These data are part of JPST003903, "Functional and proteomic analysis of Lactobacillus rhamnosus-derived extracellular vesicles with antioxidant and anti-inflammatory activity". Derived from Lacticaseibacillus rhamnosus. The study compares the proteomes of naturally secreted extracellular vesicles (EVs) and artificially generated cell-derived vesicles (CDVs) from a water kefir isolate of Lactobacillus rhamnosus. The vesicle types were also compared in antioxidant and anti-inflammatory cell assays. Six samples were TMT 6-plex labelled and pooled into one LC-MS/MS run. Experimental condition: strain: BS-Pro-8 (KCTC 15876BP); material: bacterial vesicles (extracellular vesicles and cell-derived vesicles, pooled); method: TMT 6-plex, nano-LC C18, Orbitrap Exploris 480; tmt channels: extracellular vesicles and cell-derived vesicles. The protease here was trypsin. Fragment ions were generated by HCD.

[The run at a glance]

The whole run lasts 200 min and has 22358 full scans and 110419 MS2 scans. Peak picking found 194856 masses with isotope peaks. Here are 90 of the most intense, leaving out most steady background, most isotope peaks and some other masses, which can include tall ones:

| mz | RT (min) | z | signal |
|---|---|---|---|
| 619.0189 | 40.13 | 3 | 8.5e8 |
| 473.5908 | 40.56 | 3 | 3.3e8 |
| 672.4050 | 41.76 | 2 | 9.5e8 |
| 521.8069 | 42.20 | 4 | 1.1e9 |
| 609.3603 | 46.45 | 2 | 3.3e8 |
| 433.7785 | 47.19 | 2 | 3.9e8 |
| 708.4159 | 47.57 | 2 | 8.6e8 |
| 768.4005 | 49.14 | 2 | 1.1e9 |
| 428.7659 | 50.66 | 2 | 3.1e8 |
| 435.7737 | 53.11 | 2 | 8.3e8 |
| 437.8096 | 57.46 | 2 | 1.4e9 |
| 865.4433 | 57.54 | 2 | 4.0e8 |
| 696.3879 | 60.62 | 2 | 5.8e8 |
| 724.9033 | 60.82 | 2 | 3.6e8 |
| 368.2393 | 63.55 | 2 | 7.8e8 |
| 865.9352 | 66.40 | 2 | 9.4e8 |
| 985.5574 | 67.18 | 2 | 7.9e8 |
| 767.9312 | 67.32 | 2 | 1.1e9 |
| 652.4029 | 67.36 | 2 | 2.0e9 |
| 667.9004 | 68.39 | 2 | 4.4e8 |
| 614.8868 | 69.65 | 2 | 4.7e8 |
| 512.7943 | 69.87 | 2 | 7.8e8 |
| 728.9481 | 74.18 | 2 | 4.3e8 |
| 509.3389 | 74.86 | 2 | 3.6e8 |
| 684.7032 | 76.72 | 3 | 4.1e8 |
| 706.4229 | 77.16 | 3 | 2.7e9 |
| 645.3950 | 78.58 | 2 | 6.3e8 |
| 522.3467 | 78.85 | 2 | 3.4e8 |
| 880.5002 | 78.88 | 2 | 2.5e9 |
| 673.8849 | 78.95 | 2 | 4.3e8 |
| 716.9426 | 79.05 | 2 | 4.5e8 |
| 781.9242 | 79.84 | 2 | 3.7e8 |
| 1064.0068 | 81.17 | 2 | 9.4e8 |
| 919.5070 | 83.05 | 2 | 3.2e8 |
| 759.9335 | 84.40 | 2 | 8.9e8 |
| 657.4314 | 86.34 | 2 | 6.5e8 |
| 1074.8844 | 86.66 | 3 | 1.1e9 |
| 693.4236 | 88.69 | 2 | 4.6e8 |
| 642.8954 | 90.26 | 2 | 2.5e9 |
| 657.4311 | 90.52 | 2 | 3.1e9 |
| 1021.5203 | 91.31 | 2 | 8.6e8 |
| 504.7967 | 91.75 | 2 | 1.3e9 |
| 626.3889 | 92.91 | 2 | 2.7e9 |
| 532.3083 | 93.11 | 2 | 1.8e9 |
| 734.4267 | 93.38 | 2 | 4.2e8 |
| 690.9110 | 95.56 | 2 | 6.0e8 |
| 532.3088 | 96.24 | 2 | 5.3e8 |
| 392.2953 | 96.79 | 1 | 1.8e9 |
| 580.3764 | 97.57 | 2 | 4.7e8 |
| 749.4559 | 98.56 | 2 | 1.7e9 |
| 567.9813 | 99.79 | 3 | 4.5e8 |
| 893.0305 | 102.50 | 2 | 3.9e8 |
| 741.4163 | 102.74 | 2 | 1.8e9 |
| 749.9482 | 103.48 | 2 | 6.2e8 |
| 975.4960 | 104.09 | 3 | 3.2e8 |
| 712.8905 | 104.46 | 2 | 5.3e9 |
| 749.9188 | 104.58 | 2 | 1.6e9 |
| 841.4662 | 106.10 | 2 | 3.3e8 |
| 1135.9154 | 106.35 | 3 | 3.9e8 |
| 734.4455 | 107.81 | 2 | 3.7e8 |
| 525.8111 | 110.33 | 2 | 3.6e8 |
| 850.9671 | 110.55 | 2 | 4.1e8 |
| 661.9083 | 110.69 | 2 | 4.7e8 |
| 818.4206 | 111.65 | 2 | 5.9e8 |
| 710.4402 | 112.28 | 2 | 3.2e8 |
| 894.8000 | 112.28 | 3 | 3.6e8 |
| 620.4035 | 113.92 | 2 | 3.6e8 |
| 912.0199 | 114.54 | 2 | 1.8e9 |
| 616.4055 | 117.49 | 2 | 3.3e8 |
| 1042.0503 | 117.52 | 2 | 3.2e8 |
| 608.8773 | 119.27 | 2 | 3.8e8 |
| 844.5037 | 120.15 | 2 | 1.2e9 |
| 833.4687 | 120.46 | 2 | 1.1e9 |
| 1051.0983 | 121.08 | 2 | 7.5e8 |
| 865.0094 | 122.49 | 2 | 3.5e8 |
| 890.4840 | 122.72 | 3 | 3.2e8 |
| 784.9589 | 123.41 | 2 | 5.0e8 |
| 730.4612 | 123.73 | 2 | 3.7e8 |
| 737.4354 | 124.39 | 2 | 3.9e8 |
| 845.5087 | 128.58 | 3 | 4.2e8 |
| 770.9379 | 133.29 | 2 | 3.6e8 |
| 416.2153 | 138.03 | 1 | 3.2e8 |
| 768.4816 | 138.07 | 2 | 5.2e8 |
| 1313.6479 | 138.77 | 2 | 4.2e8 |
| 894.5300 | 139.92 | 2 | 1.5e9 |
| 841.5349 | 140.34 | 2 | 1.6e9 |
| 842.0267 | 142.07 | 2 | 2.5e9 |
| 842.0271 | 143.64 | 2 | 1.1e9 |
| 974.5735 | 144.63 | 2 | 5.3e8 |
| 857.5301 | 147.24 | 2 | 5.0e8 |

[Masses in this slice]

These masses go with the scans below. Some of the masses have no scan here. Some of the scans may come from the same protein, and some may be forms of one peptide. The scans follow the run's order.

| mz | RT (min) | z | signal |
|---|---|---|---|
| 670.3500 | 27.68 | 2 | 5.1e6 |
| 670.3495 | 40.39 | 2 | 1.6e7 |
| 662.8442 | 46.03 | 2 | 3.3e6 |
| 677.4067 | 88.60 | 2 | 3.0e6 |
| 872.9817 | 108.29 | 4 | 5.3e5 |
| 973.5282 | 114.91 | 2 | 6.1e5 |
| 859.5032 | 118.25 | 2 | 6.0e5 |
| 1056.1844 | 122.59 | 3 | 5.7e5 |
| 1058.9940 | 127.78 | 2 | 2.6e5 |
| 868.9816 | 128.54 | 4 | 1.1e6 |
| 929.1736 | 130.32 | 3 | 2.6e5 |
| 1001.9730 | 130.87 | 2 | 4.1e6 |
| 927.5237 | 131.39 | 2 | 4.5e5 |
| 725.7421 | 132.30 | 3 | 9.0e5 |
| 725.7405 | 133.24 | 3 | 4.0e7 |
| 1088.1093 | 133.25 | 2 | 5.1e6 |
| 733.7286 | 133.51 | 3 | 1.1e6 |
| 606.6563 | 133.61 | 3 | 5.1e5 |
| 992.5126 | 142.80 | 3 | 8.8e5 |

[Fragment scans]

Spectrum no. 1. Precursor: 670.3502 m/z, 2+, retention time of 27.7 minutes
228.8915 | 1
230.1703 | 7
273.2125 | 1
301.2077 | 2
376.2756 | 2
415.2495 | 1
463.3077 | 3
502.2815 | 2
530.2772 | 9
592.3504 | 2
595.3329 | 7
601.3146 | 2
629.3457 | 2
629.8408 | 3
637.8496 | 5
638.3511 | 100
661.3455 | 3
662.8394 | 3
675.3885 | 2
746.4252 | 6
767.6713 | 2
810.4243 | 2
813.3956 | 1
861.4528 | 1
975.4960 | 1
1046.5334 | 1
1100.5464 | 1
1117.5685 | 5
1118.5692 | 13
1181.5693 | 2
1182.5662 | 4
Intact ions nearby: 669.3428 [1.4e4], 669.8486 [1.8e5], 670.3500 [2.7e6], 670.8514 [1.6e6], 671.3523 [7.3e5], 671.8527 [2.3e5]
Potential peptides:
1. [TMT6plex]-ANDAM[Oxidation]ESK[TMT6plex] (highly likely)
Identified fragments: 376.2756: y1, 463.3077: y2, 592.3504: y3, 810.4243: y5, 301.2077: b1, 415.2495: b2, 530.2772: b3, 601.3146: b4, 675.3885: y4-CH4SO, 746.4252: y5-CH4SO, 861.4528: y6-CH4SO, 975.4960: y7-CH4SO, 813.3956: b6-CH4SO, 273.2125: a1, 502.2815: a3, 638.3511: precursor-CH4SO^2, 661.3455: precursor-H2O^2, 230.1703: whole tag

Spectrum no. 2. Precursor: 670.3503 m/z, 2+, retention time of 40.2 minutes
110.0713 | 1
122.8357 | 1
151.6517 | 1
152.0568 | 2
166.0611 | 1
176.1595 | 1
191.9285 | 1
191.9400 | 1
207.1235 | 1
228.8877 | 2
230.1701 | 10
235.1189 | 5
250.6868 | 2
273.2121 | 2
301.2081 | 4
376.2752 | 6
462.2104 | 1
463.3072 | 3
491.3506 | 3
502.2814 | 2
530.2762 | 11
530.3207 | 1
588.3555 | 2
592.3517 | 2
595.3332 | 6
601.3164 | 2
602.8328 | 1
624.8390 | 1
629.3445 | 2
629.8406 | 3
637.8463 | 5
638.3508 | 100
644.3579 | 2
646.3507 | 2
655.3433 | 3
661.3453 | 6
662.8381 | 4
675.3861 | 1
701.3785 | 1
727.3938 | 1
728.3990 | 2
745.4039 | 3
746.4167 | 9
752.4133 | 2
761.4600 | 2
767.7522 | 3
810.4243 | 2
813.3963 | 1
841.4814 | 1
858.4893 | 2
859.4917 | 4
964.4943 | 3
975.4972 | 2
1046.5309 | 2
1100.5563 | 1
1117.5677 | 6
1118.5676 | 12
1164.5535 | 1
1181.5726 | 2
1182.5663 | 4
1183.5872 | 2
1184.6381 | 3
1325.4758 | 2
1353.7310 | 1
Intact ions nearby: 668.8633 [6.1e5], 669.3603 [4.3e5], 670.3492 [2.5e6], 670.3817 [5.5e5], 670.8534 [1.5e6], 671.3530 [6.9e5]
Same precursor as scan 1, but 13 min later. The peaks in common include scan 1's b1, b3, b4, y1, y2, y3 and y5.
Potential peptides:
1. [TMT6plex]-ANDAM[Oxidation]ESK[TMT6plex] (highly likely)
Identified fragments: 376.2752: y1, 463.3072: y2, 592.3517: y3, 810.4243: y5, 301.2081: b1, 530.2762: b3, 601.3164: b4, 675.3861: y4-CH4SO, 975.4972: y7-CH4SO, 813.3963: b6-CH4SO, 273.2121: a1, 502.2814: a3, 638.3508: precursor-CH4SO^2, 661.3453: precursor-H2O^2, 230.1701: whole tag

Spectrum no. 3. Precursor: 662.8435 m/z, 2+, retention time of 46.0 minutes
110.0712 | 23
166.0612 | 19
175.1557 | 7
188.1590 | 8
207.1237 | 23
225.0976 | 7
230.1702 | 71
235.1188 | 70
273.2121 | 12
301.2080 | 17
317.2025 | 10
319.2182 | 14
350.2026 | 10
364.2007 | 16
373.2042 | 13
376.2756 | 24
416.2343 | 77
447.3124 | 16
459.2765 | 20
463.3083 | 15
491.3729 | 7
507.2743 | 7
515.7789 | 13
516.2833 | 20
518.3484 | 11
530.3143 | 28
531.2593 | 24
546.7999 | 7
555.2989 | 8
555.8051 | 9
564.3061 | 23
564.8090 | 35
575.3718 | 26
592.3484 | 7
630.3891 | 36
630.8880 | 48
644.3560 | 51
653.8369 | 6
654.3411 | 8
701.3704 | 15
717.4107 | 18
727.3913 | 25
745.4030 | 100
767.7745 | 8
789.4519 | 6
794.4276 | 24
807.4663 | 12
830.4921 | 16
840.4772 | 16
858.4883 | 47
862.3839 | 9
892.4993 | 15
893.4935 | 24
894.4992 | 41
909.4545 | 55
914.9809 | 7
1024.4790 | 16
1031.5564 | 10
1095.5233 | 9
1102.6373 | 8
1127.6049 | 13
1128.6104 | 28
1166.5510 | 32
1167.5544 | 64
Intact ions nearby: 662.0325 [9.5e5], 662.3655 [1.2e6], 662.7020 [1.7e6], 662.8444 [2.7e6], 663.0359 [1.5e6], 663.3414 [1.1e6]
Against scan 1, this peptide measures about 15.01 Da lighter. The peaks in common include that scan's b1, y1, y2 and y3.
Potential peptides:
1. [TMT6plex]-AN[Deamidated]DAMESK[TMT6plex] (almost certain)
Identified fragments: 376.2756: y1, 463.3083: y2, 592.3484: y3, 794.4276: y5, 909.4545: y6, 1024.4790: y7, 301.2080: b1, 416.2343: b2, 531.2593: b3, 862.3839: b6, 273.2121: a1, 653.8369: precursor-H2O^2, 230.1702: whole tag, 654.3411: precursor-H2O^2+i

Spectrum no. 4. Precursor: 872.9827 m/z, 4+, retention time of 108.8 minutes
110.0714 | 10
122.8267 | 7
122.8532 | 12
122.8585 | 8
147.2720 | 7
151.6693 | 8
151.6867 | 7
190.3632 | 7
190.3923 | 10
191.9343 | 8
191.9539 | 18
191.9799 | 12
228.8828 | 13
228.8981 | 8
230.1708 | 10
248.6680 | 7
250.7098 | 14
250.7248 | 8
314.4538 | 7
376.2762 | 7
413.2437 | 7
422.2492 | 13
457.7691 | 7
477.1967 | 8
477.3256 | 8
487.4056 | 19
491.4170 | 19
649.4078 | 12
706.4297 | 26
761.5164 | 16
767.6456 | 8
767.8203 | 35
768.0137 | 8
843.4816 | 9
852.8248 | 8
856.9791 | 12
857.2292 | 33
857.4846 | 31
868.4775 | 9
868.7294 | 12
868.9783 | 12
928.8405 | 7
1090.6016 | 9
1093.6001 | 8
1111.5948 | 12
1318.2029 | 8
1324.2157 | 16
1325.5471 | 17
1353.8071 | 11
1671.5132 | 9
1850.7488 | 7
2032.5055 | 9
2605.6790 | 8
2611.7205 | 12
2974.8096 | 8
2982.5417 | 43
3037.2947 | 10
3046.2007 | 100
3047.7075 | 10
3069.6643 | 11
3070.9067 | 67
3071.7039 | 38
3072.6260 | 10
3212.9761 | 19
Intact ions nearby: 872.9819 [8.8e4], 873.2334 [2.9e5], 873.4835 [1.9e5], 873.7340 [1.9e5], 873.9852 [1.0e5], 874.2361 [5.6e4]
Potential peptides:
1. [TMT6plex]-AM[Oxidation]QLAVEEAGIK[TMT6plex]PSEVGYINAHGTATK[TMT6plex] (about even)
Identified fragments: 376.2762: y1, 477.3256: y2, 649.4078: y4, 706.4297: y5, 843.4816: y6, 422.2492: y6^2, 457.7691: y7^2, 413.2437: y6-H2O^2, 856.9791: precursor-CH4SO^4, 868.4775: precursor-H2O^4, 868.7294: precursor-NH3^4, 110.0714: Imm-H, 230.1708: whole tag, 857.2292: precursor-CH4SO^4+i, 857.4846: precursor-CH4SO^4+2i, 868.9783: precursor-NH3^4+i

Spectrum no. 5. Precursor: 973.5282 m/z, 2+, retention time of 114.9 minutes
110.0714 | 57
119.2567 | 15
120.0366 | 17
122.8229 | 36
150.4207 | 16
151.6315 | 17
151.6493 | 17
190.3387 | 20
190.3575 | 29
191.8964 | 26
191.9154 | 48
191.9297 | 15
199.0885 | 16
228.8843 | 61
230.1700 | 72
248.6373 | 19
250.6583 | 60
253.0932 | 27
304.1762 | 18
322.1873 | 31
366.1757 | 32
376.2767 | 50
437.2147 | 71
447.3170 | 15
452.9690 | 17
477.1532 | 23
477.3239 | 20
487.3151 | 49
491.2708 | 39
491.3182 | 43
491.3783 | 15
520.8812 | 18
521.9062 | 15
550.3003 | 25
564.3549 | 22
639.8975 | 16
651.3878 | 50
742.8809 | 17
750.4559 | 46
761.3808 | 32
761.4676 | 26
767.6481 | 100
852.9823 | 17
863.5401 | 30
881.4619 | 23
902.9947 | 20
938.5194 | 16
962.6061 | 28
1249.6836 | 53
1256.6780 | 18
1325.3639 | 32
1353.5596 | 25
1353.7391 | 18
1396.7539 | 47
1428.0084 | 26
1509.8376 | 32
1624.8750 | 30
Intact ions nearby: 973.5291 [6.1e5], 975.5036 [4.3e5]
Potential peptides:
1. AIHDLFGDDVLVSSTK[TMT6plex] (almost certain)
Identified fragments: 376.2767: y1, 477.3239: y2, 564.3549: y3, 651.3878: y4, 750.4559: y5, 863.5401: y6, 962.6061: y7, 1249.6836: y10, 1396.7539: y11, 1509.8376: y12, 1624.8750: y13, 881.4619: y14^2, 322.1873: b3, 437.2147: b4, 550.3003: b5, 304.1762: b3-H2O, 366.1757: IHD internal, 110.0714: Imm-H, 230.1700: whole tag

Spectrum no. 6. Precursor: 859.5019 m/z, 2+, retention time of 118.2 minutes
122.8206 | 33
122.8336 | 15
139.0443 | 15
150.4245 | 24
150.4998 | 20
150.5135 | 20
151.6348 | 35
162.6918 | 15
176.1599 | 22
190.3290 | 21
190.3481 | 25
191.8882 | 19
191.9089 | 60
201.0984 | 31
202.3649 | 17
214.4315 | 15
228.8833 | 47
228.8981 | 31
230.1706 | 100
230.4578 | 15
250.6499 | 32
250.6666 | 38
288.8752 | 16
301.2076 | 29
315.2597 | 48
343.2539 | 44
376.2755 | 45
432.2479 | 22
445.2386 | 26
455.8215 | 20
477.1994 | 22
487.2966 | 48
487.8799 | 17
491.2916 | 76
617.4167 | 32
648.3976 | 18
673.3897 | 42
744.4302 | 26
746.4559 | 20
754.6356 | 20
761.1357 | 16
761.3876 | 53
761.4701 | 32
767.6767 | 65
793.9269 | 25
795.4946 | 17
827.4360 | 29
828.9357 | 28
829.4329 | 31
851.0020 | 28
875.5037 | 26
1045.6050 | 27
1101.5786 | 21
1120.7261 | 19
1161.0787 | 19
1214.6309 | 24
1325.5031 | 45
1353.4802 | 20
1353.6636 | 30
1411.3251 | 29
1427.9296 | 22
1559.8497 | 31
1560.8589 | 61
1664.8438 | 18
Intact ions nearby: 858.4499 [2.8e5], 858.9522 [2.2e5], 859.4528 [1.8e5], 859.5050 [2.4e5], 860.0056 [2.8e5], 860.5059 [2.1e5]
Potential peptides:
1. [TMT6plex]-AMQLAVEEAGIK[TMT6plex] (almost certain)
Identified fragments: 376.2755: y1, 617.4167: y4, 746.4559: y5, 875.5037: y6, 1045.6050: y8, 301.2076: b1, 432.2479: b2, 673.3897: b4, 744.4302: b5, 1101.5786: b8, 230.1706: whole tag

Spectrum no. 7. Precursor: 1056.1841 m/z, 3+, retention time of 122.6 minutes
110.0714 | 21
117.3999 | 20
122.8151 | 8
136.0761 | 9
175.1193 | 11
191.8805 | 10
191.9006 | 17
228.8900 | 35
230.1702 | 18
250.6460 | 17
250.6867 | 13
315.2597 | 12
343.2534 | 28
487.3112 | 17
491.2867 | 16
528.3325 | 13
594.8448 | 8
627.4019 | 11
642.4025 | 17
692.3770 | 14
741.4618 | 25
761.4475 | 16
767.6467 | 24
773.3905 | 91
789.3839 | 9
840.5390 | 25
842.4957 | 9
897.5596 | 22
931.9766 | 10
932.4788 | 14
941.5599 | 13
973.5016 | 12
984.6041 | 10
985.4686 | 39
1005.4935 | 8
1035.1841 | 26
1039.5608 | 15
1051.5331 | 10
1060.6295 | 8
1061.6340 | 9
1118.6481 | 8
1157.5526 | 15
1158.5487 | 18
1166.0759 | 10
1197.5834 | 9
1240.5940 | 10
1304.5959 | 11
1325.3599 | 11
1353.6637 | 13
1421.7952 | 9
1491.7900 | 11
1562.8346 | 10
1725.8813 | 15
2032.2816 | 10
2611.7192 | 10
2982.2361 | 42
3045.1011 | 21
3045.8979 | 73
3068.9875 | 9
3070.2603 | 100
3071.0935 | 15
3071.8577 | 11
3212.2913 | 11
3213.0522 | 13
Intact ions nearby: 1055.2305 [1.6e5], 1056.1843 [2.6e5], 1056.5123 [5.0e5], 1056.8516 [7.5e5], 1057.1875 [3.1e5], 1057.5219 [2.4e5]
Potential peptides:
1. [TMT6plex]-ILGEVVGYGATSDAYHM[Oxidation]TAPDPSGSQAAR (almost certain)
Identified fragments: 175.1193: y1, 773.3905: y8, 985.4686: y10, 1157.5526: y12, 1304.5959: y13, 343.2534: b1, 642.4025: b4, 741.4618: b5, 840.5390: b6, 897.5596: b7, 1060.6295: b8, 1491.7900: b13, 1562.8346: b14, 1725.8813: b15, 931.9766: b16^2, 1005.4935: b17^2, 1197.5834: b21^2, 1240.5940: y13-CH4SO, 315.2597: a1, 110.0714: Imm-H, 136.0761: Imm-Y, 230.1702: whole tag, 932.4788: b16^2+i, 1061.6340: b8+i, 1158.5487: y12+i

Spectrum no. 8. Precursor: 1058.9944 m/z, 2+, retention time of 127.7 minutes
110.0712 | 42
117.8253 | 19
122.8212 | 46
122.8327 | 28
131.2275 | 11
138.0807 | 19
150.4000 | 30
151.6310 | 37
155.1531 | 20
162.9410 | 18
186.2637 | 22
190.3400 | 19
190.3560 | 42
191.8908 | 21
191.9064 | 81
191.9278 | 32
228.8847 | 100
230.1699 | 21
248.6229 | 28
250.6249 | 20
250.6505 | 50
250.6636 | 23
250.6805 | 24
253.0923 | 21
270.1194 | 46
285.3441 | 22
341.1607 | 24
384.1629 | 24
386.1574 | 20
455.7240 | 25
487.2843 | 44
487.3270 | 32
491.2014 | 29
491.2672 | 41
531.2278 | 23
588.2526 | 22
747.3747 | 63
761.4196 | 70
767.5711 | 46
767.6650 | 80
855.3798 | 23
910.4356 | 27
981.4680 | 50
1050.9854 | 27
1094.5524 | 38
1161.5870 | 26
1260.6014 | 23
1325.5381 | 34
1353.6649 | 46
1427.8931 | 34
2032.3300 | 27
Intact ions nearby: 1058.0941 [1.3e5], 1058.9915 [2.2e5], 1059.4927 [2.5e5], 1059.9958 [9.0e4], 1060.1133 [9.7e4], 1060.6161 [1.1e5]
Potential peptides:
1. [TMT6plex]-DTSVDYALSNSFGFGGHN (highly likely)
Identified fragments: 270.1194: y2, 384.1629: y4, 531.2278: y5, 588.2526: y6, 747.3747: b5, 910.4356: b6, 981.4680: b7, 1094.5524: b8, 253.0923: y2-NH3, 110.0712: Imm-H, 230.1699: whole tag

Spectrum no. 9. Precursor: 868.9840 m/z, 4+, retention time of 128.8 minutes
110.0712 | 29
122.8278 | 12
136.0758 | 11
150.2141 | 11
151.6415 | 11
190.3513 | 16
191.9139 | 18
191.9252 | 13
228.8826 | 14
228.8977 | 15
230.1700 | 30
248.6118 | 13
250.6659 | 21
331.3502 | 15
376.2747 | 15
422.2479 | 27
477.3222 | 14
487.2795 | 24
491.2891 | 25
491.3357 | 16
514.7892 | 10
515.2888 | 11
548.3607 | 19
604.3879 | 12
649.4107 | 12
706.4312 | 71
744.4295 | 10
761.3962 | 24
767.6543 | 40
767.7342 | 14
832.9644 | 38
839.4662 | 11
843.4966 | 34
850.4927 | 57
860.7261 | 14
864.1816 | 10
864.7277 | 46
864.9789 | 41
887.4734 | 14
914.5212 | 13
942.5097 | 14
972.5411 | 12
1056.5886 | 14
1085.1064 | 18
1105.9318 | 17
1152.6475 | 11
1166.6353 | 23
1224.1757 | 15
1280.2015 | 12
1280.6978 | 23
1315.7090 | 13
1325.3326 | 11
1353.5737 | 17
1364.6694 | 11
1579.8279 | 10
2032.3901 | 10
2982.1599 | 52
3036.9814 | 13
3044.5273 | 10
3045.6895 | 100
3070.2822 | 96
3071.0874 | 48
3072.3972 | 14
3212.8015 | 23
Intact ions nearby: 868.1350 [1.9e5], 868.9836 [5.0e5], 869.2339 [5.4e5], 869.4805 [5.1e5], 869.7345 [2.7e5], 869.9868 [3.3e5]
Potential peptides:
1. [TMT6plex]-AMQLAVEEAGIK[TMT6plex]PSEVGYINAHGTATK[TMT6plex] (almost certain)
Identified fragments: 376.2747: y1, 477.3222: y2, 548.3607: y3, 649.4107: y4, 706.4312: y5, 422.2479: y6^2, 914.5212: y7, 514.7892: y8^2, 887.4734: y15^2, 744.4295: b5, 843.4966: b6, 972.5411: b7, 850.4927: b12^2, 1056.5886: b16^2, 1085.1064: b17^2, 1166.6353: b18^2, 1280.2015: b20^2, 1315.7090: b21^2, 864.7277: precursor-NH3^4, 110.0712: Imm-H, 136.0758: Imm-Y, 230.1700: whole tag, 515.2888: y8^2+i, 864.9789: precursor-NH3^4+i, 1280.6978: b20^2+i

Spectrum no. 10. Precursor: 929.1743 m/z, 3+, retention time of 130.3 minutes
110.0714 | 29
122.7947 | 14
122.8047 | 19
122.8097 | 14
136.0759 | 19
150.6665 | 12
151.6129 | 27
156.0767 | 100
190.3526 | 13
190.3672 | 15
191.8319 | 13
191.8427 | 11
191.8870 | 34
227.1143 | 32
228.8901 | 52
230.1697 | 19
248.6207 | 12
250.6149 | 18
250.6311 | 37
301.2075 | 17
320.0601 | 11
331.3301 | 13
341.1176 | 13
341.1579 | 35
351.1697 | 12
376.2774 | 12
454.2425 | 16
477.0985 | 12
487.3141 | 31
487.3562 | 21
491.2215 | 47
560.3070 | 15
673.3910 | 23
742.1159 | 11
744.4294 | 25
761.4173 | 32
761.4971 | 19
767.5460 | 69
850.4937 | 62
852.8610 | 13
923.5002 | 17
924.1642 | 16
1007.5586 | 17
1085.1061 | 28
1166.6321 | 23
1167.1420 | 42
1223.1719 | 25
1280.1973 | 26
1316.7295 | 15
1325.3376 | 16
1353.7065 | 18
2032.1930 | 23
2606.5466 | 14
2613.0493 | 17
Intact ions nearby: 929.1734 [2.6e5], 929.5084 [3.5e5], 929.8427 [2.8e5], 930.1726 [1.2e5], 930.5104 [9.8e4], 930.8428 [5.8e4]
Relative to scan 9, the neutral mass is about 687.41 Da lighter. Shared peaks include that scan's b5, b12^2, b17^2, b18^2 and b20^2. Moved by the same mass: that scan's y7 to 227.1143 (y2 here).
Potential peptides:
1. [TMT6plex]-AMQLAVEEAGIK[TMT6plex]PSEVGYINAH (highly likely)
Identified fragments: 156.0767: y1, 227.1143: y2, 341.1579: y3, 454.2425: y4, 301.2075: b1, 560.3070: b3, 673.3910: b4, 744.4294: b5, 850.4937: b12^2, 1085.1061: b17^2, 1166.6321: b18^2, 1223.1719: b19^2, 1280.1973: b20^2, 923.5002: precursor-NH3^3, 110.0714: Imm-H, 136.0759: Imm-Y, 230.1697: whole tag, 1167.1420: b18^2+i

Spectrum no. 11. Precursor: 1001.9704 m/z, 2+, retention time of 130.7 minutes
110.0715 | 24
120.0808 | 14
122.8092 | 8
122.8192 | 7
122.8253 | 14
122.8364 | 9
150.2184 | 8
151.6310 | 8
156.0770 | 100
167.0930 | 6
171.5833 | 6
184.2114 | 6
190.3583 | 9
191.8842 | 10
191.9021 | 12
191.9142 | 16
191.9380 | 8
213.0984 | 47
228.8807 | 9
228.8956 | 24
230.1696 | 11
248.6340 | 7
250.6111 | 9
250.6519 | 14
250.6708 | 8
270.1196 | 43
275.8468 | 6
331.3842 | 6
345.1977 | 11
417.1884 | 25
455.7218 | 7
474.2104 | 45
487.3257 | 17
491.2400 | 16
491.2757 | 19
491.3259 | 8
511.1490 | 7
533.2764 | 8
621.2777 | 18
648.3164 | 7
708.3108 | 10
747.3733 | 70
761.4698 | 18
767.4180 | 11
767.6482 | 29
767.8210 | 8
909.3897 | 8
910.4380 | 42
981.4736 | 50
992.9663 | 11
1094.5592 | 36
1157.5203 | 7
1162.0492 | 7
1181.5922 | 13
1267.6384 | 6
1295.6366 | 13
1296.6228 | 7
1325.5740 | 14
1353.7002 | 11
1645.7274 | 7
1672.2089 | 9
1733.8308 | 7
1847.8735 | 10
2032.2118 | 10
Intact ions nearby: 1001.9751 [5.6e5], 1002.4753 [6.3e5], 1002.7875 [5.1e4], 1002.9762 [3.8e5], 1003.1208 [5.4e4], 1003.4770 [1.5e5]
Compared with scan 8, the neutral mass is about 114.05 Da lighter. Shared peaks include that scan's b5, b6, b7 and b8. Moved by the same mass: that scan's y2 to 156.0770 (y1 here), y4 to 270.1196 (y3 here), y5 to 417.1884 (y4 here), y6 to 474.2104 (y5 here).
Potential peptides:
1. [TMT6plex]-DTSVDYALSNSFGFGGH (almost certain)
Identified fragments: 156.0770: y1, 213.0984: y2, 270.1196: y3, 417.1884: y4, 474.2104: y5, 621.2777: y6, 708.3108: y7, 909.3897: y9, 345.1977: b1, 533.2764: b3, 747.3733: b5, 910.4380: b6, 981.4736: b7, 1094.5592: b8, 1181.5922: b9, 1295.6366: b10, 1733.8308: b14, 1847.8735: b16, 1267.6384: a10, 992.9663: precursor-H2O^2, 110.0715: Imm-H, 120.0808: Imm-F, 230.1696: whole tag

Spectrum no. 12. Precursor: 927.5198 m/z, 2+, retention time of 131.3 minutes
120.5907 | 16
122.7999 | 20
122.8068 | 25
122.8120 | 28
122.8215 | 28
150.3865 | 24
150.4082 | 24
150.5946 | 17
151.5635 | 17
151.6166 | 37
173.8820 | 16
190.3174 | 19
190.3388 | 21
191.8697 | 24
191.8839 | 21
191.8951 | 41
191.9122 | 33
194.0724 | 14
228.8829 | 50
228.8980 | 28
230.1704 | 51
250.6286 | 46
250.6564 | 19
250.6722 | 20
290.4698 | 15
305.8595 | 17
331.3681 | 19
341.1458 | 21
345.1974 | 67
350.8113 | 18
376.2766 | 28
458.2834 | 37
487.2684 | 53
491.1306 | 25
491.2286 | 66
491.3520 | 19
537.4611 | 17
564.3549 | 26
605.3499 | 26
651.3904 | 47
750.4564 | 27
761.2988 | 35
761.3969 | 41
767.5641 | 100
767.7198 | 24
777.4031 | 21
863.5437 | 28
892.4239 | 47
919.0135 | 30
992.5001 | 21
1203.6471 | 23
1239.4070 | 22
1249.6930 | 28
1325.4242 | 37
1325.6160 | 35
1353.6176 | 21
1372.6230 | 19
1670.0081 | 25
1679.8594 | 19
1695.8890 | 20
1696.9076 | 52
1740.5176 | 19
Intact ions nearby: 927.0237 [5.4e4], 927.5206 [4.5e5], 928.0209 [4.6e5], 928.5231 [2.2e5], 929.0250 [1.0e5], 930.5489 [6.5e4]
Compared with scan 5, the neutral mass is about 92.02 Da lighter. Shared peaks include that scan's y1, y3, y4, y5, y6 and y10. Moved by the same mass: scan 5's b4 to 345.1974 (b1 here), b5 to 458.2834 (b2 here).
Potential peptides:
1. [TMT6plex]-DLFGDDVLVSSTK[TMT6plex] (almost certain)
Identified fragments: 376.2766: y1, 564.3549: y3, 651.3904: y4, 750.4564: y5, 863.5437: y6, 1249.6930: y10, 345.1974: b1, 458.2834: b2, 605.3499: b3, 777.4031: b5, 892.4239: b6, 1203.6471: b9, 919.0135: precursor-NH3^2, 230.1704: whole tag

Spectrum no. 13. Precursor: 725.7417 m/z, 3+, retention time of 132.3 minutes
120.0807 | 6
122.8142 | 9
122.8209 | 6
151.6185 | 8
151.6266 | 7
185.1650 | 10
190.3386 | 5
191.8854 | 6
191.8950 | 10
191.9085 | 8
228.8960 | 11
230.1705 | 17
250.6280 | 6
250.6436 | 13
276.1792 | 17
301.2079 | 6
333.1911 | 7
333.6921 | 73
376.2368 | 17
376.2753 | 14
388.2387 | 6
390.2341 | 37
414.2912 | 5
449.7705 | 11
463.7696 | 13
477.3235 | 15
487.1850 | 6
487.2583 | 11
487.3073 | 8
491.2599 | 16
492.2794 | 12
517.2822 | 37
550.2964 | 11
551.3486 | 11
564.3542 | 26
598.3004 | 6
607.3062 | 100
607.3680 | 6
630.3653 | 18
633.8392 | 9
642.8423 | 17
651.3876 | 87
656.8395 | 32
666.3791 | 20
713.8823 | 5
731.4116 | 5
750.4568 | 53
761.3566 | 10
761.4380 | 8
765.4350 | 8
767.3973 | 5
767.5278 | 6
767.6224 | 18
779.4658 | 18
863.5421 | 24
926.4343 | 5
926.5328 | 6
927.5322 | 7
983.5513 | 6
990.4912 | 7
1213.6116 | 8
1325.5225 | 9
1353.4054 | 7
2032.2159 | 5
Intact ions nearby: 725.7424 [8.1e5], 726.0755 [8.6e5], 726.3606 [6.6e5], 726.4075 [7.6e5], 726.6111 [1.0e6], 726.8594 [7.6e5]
Compared with scan 5, the neutral mass is about 229.16 Da heavier. Shared peaks include that scan's y1, y2, y3, y4, y5 and y6. Shifted by that mass: that scan's b3 to 551.3486, b4 to 666.3791, b5 to 779.4658.
Potential peptides:
1. [TMT6plex]-AIHDLFGDDVLVSSTK[TMT6plex] (almost certain)
Identified fragments: 376.2753: y1, 477.3235: y2, 564.3542: y3, 651.3876: y4, 750.4568: y5, 863.5421: y6, 301.2079: b1, 414.2912: b2, 551.3486: b3, 276.1792: b3^2, 666.3791: b4, 333.6921: b4^2, 779.4658: b5, 390.2341: b5^2, 926.5328: b6, 463.7696: b6^2, 983.5513: b7, 492.2794: b7^2, 1213.6116: b9, 607.3062: b9^2, 656.8395: b10^2, 598.3004: b9-H2O^2, 120.0807: Imm-F, 230.1705: whole tag, 927.5322: b6+i

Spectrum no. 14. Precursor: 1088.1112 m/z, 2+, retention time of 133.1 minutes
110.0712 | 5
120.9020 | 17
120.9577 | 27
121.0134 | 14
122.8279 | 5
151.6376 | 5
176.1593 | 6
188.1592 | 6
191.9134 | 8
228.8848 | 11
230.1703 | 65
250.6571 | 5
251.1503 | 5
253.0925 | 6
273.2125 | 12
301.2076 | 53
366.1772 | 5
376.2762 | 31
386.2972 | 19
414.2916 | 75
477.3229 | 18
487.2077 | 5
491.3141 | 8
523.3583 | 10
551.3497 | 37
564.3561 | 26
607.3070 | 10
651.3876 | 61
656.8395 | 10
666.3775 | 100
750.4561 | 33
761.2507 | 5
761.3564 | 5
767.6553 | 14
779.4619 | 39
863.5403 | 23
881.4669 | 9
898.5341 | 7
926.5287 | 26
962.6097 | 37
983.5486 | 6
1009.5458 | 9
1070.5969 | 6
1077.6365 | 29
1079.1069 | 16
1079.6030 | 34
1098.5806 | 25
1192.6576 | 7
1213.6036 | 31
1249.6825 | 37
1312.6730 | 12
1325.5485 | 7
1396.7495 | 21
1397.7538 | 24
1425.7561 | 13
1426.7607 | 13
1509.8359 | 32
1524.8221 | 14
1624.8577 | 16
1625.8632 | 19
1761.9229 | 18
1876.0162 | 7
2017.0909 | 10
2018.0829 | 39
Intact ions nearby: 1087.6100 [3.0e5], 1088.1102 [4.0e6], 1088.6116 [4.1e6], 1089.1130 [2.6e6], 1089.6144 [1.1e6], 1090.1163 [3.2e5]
Same neutral mass as scan 13, at another charge. Shared peaks include scan 13's b9^2, b10^2, y1, y2, y3, y4, y5 and y6.
Potential peptides:
1. [TMT6plex]-AIHDLFGDDVLVSSTK[TMT6plex] (almost certain)
Identified fragments: 376.2762: y1, 477.3229: y2, 564.3561: y3, 651.3876: y4, 750.4561: y5, 863.5403: y6, 962.6097: y7, 1077.6365: y8, 1192.6576: y9, 1249.6825: y10, 1396.7495: y11, 1509.8359: y12, 1624.8577: y13, 1761.9229: y14, 881.4669: y14^2, 301.2076: b1, 414.2916: b2, 551.3497: b3, 666.3775: b4, 779.4619: b5, 926.5287: b6, 983.5486: b7, 1098.5806: b8, 1213.6036: b9, 607.3070: b9^2, 1312.6730: b10, 656.8395: b10^2, 1425.7561: b11, 1524.8221: b12, 273.2125: a1, 386.2972: a2, 523.3583: a3, 898.5341: a6, 1397.7538: a11, 1079.1069: precursor-H2O^2, 1079.6030: precursor-NH3^2, 251.1503: IH internal, 253.0925: HD internal, 366.1772: IHD internal, 110.0712: Imm-H, 230.1703: whole tag, 1426.7607: b11+i, 1625.8632: y13+i

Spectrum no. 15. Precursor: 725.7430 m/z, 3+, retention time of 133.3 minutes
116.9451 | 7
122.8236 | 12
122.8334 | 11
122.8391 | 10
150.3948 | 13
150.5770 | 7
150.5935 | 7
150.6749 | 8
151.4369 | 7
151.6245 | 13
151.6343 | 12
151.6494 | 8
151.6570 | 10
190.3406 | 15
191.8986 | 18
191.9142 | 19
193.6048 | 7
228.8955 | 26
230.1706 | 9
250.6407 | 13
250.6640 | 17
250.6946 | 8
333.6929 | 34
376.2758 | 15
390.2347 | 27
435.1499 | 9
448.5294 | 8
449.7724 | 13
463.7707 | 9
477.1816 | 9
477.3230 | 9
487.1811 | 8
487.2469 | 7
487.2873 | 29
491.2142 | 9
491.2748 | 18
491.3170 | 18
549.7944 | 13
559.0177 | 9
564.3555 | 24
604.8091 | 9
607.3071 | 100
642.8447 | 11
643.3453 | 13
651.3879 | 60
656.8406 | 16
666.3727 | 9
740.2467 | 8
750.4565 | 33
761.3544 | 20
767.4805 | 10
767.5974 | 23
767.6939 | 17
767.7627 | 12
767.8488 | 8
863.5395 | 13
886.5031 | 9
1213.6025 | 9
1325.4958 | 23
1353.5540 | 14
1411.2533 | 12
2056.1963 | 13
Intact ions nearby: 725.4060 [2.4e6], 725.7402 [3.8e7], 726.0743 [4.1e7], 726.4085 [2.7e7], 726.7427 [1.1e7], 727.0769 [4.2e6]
The same neutral mass as scan 14, in a different charge state and at about the same time. Shared peaks include scan 14's b9^2, b10^2, y1, y2, y3, y4, y5 and y6.
Potential peptides:
1. [TMT6plex]-AIHDLFGDDVLVSSTK[TMT6plex] (almost certain)
Identified fragments: 376.2758: y1, 477.3230: y2, 564.3555: y3, 651.3879: y4, 750.4565: y5, 863.5395: y6, 666.3727: b4, 333.6929: b4^2, 390.2347: b5^2, 463.7707: b6^2, 549.7944: b8^2, 1213.6025: b9, 607.3071: b9^2, 656.8406: b10^2, 435.1499: FGDD internal, 230.1706: whole tag

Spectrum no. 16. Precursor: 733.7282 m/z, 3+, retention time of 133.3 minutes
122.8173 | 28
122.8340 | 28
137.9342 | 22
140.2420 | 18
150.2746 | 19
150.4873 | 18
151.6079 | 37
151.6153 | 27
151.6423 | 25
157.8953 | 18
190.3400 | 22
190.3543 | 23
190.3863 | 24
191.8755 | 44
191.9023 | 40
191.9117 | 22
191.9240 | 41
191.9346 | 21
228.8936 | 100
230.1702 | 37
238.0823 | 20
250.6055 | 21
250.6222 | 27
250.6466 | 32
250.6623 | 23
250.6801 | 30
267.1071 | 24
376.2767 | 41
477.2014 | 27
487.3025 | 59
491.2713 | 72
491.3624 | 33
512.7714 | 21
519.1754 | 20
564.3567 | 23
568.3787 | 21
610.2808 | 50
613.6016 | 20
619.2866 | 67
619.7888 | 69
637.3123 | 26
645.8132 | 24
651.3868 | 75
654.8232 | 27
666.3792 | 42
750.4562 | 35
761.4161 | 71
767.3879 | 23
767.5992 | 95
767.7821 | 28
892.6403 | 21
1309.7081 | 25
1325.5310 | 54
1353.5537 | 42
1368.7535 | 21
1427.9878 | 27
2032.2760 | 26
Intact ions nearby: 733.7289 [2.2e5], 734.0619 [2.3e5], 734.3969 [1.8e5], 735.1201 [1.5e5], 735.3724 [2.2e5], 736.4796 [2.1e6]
Potential peptides:
1. [TMT6plex]-AIHDLFGDDVLVSSTK[TMT6plex] + an aluminium ion in place of three protons (+23.958 Da) (site open) (about even)
Identified fragments: 376.2767: y1, 564.3567: y3, 651.3868: y4, 750.4562: y5, 666.3792: b4, 619.2866: b9^2, 610.2808: b9-H2O^2, 230.1702: whole tag, 619.7888: b9^2+i

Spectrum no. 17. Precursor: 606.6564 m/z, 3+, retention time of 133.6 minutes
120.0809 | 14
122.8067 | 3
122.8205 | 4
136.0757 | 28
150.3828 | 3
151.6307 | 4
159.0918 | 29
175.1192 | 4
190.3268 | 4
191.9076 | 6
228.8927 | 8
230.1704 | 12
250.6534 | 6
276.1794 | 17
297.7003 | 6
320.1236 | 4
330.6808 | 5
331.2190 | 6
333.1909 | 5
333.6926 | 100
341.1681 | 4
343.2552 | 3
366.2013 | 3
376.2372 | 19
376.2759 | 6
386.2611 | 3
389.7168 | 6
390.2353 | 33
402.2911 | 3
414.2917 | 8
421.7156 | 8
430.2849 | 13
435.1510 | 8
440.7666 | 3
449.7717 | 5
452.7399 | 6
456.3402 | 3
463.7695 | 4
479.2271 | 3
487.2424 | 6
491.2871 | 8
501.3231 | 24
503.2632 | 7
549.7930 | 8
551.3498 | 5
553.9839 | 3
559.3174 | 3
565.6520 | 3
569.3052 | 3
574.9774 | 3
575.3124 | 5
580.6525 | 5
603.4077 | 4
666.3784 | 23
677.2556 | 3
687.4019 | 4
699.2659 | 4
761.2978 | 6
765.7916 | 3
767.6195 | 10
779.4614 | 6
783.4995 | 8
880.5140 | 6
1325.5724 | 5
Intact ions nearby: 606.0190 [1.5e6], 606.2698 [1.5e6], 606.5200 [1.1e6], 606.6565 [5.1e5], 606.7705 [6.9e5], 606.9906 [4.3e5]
Against scan 13, the neutral mass is about 357.26 Da lighter. The peaks in common include scan 13's b2, b3, b3^2, b4, b4^2, b5, b5^2 and b6^2.
Potential peptides:
1. [TMT6plex]-AIHDLFGDDVLVSST (about even)
Identified fragments: 414.2917: b2, 551.3498: b3, 276.1794: b3^2, 666.3784: b4, 333.6926: b4^2, 779.4614: b5, 390.2353: b5^2, 463.7695: b6^2, 549.7930: b8^2, 320.1236: FGD internal, 435.1510: FGDD internal, 120.0809: Imm-F, 230.1704: whole tag

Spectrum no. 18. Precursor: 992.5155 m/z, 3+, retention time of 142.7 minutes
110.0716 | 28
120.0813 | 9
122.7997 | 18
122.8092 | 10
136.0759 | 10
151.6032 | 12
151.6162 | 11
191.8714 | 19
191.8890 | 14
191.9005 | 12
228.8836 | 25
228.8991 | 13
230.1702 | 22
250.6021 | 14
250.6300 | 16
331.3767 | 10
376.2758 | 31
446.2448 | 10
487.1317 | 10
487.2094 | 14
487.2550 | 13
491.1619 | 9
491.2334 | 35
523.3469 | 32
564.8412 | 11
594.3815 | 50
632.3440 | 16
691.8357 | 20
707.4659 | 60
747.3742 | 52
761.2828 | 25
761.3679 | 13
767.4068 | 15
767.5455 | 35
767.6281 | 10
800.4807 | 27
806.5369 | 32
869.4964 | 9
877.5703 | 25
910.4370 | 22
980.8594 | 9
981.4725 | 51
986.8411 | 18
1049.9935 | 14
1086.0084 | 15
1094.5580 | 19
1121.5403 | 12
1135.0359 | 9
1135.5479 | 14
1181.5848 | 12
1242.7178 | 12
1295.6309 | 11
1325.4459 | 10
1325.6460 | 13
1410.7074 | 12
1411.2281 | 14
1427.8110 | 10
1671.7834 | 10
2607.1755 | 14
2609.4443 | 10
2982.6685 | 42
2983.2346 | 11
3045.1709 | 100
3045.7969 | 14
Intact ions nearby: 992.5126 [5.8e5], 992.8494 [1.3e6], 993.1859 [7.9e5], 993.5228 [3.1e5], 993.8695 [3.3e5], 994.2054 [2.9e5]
Relative to scan 8, this peptide measures about 858.55 Da heavier. Shared peaks include that scan's b5, b6, b7 and b8. Moved by the same mass: that scan's y4 to 1242.7178 (y10 here).
Potential peptides:
1. [TMT6plex]-DTSVDYALSNSFGFGGHNAVLAFK[TMT6plex] (almost certain)
Identified fragments: 376.2758: y1, 523.3469: y2, 594.3815: y3, 707.4659: y4, 806.5369: y5, 877.5703: y6, 564.8412: y8^2, 1242.7178: y10, 446.2448: b2, 632.3440: b4, 747.3742: b5, 910.4370: b6, 981.4725: b7, 1094.5580: b8, 1181.5848: b9, 1295.6309: b10, 1049.9935: b18^2, 1135.0359: b20^2, 986.8411: precursor-NH3^3, 110.0716: Imm-H, 120.0813: Imm-F, 136.0759: Imm-Y, 230.1702: whole tag

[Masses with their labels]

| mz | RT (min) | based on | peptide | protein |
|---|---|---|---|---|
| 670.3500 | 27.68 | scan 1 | [TMT6plex]-ANDAM[Oxidation]ESK[TMT6plex] | fabF |
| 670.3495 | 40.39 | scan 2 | [TMT6plex]-ANDAM[Oxidation]ESK[TMT6plex] | fabF |
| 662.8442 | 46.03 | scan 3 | [TMT6plex]-AN[Deamidated]DAMESK[TMT6plex] | fabF |
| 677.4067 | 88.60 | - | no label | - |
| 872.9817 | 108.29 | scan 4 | [TMT6plex]-AM[Oxidation]QLAVEEAGIK[TMT6plex]PSEVGYINAHGTATK[TMT6plex] (uncertain) | fabF, if the peptide is right |
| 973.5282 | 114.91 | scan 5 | AIHDLFGDDVLVSSTK[TMT6plex] | fabF |
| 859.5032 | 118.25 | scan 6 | [TMT6plex]-AMQLAVEEAGIK[TMT6plex] | fabF |
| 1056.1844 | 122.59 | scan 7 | [TMT6plex]-ILGEVVGYGATSDAYHM[Oxidation]TAPDPSGSQAAR | fabF |
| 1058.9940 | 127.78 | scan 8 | [TMT6plex]-DTSVDYALSNSFGFGGHN | fabF |
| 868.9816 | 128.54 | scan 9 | [TMT6plex]-AMQLAVEEAGIK[TMT6plex]PSEVGYINAHGTATK[TMT6plex] | fabF |
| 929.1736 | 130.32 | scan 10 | [TMT6plex]-AMQLAVEEAGIK[TMT6plex]PSEVGYINAH | fabF |
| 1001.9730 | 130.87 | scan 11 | [TMT6plex]-DTSVDYALSNSFGFGGH | fabF |
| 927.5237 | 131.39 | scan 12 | [TMT6plex]-DLFGDDVLVSSTK[TMT6plex] | fabF |
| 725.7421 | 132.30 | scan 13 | [TMT6plex]-AIHDLFGDDVLVSSTK[TMT6plex] | fabF |
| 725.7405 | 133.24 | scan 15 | [TMT6plex]-AIHDLFGDDVLVSSTK[TMT6plex] | fabF |
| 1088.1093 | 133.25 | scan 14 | [TMT6plex]-AIHDLFGDDVLVSSTK[TMT6plex] | fabF |
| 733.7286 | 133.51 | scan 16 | [TMT6plex]-AIHDLFGDDVLVSSTK[TMT6plex] with an aluminium ion in place of three protons (+23.958 Da); the site is not settled (only a guess) | fabF, if the peptide is right |
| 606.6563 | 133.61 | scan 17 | [TMT6plex]-AIHDLFGDDVLVSST (uncertain) | fabF, if the peptide is right |
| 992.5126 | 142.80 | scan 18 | [TMT6plex]-DTSVDYALSNSFGFGGHNAVLAFK[TMT6plex] | fabF |

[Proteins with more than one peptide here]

- Scans 1, 2, 3, 5, 6, 7, 8, 9, 10, 11, 12, 13, 14, 15 and 18: 10 peptides of 3-oxoacyl-[acyl-carrier-protein] synthase 2 (fabF, A0AB74IBG8). These scans cover residues 257-336 and 387-410 of its 412 residues. Scans 4, 16 and 17 may belong here too.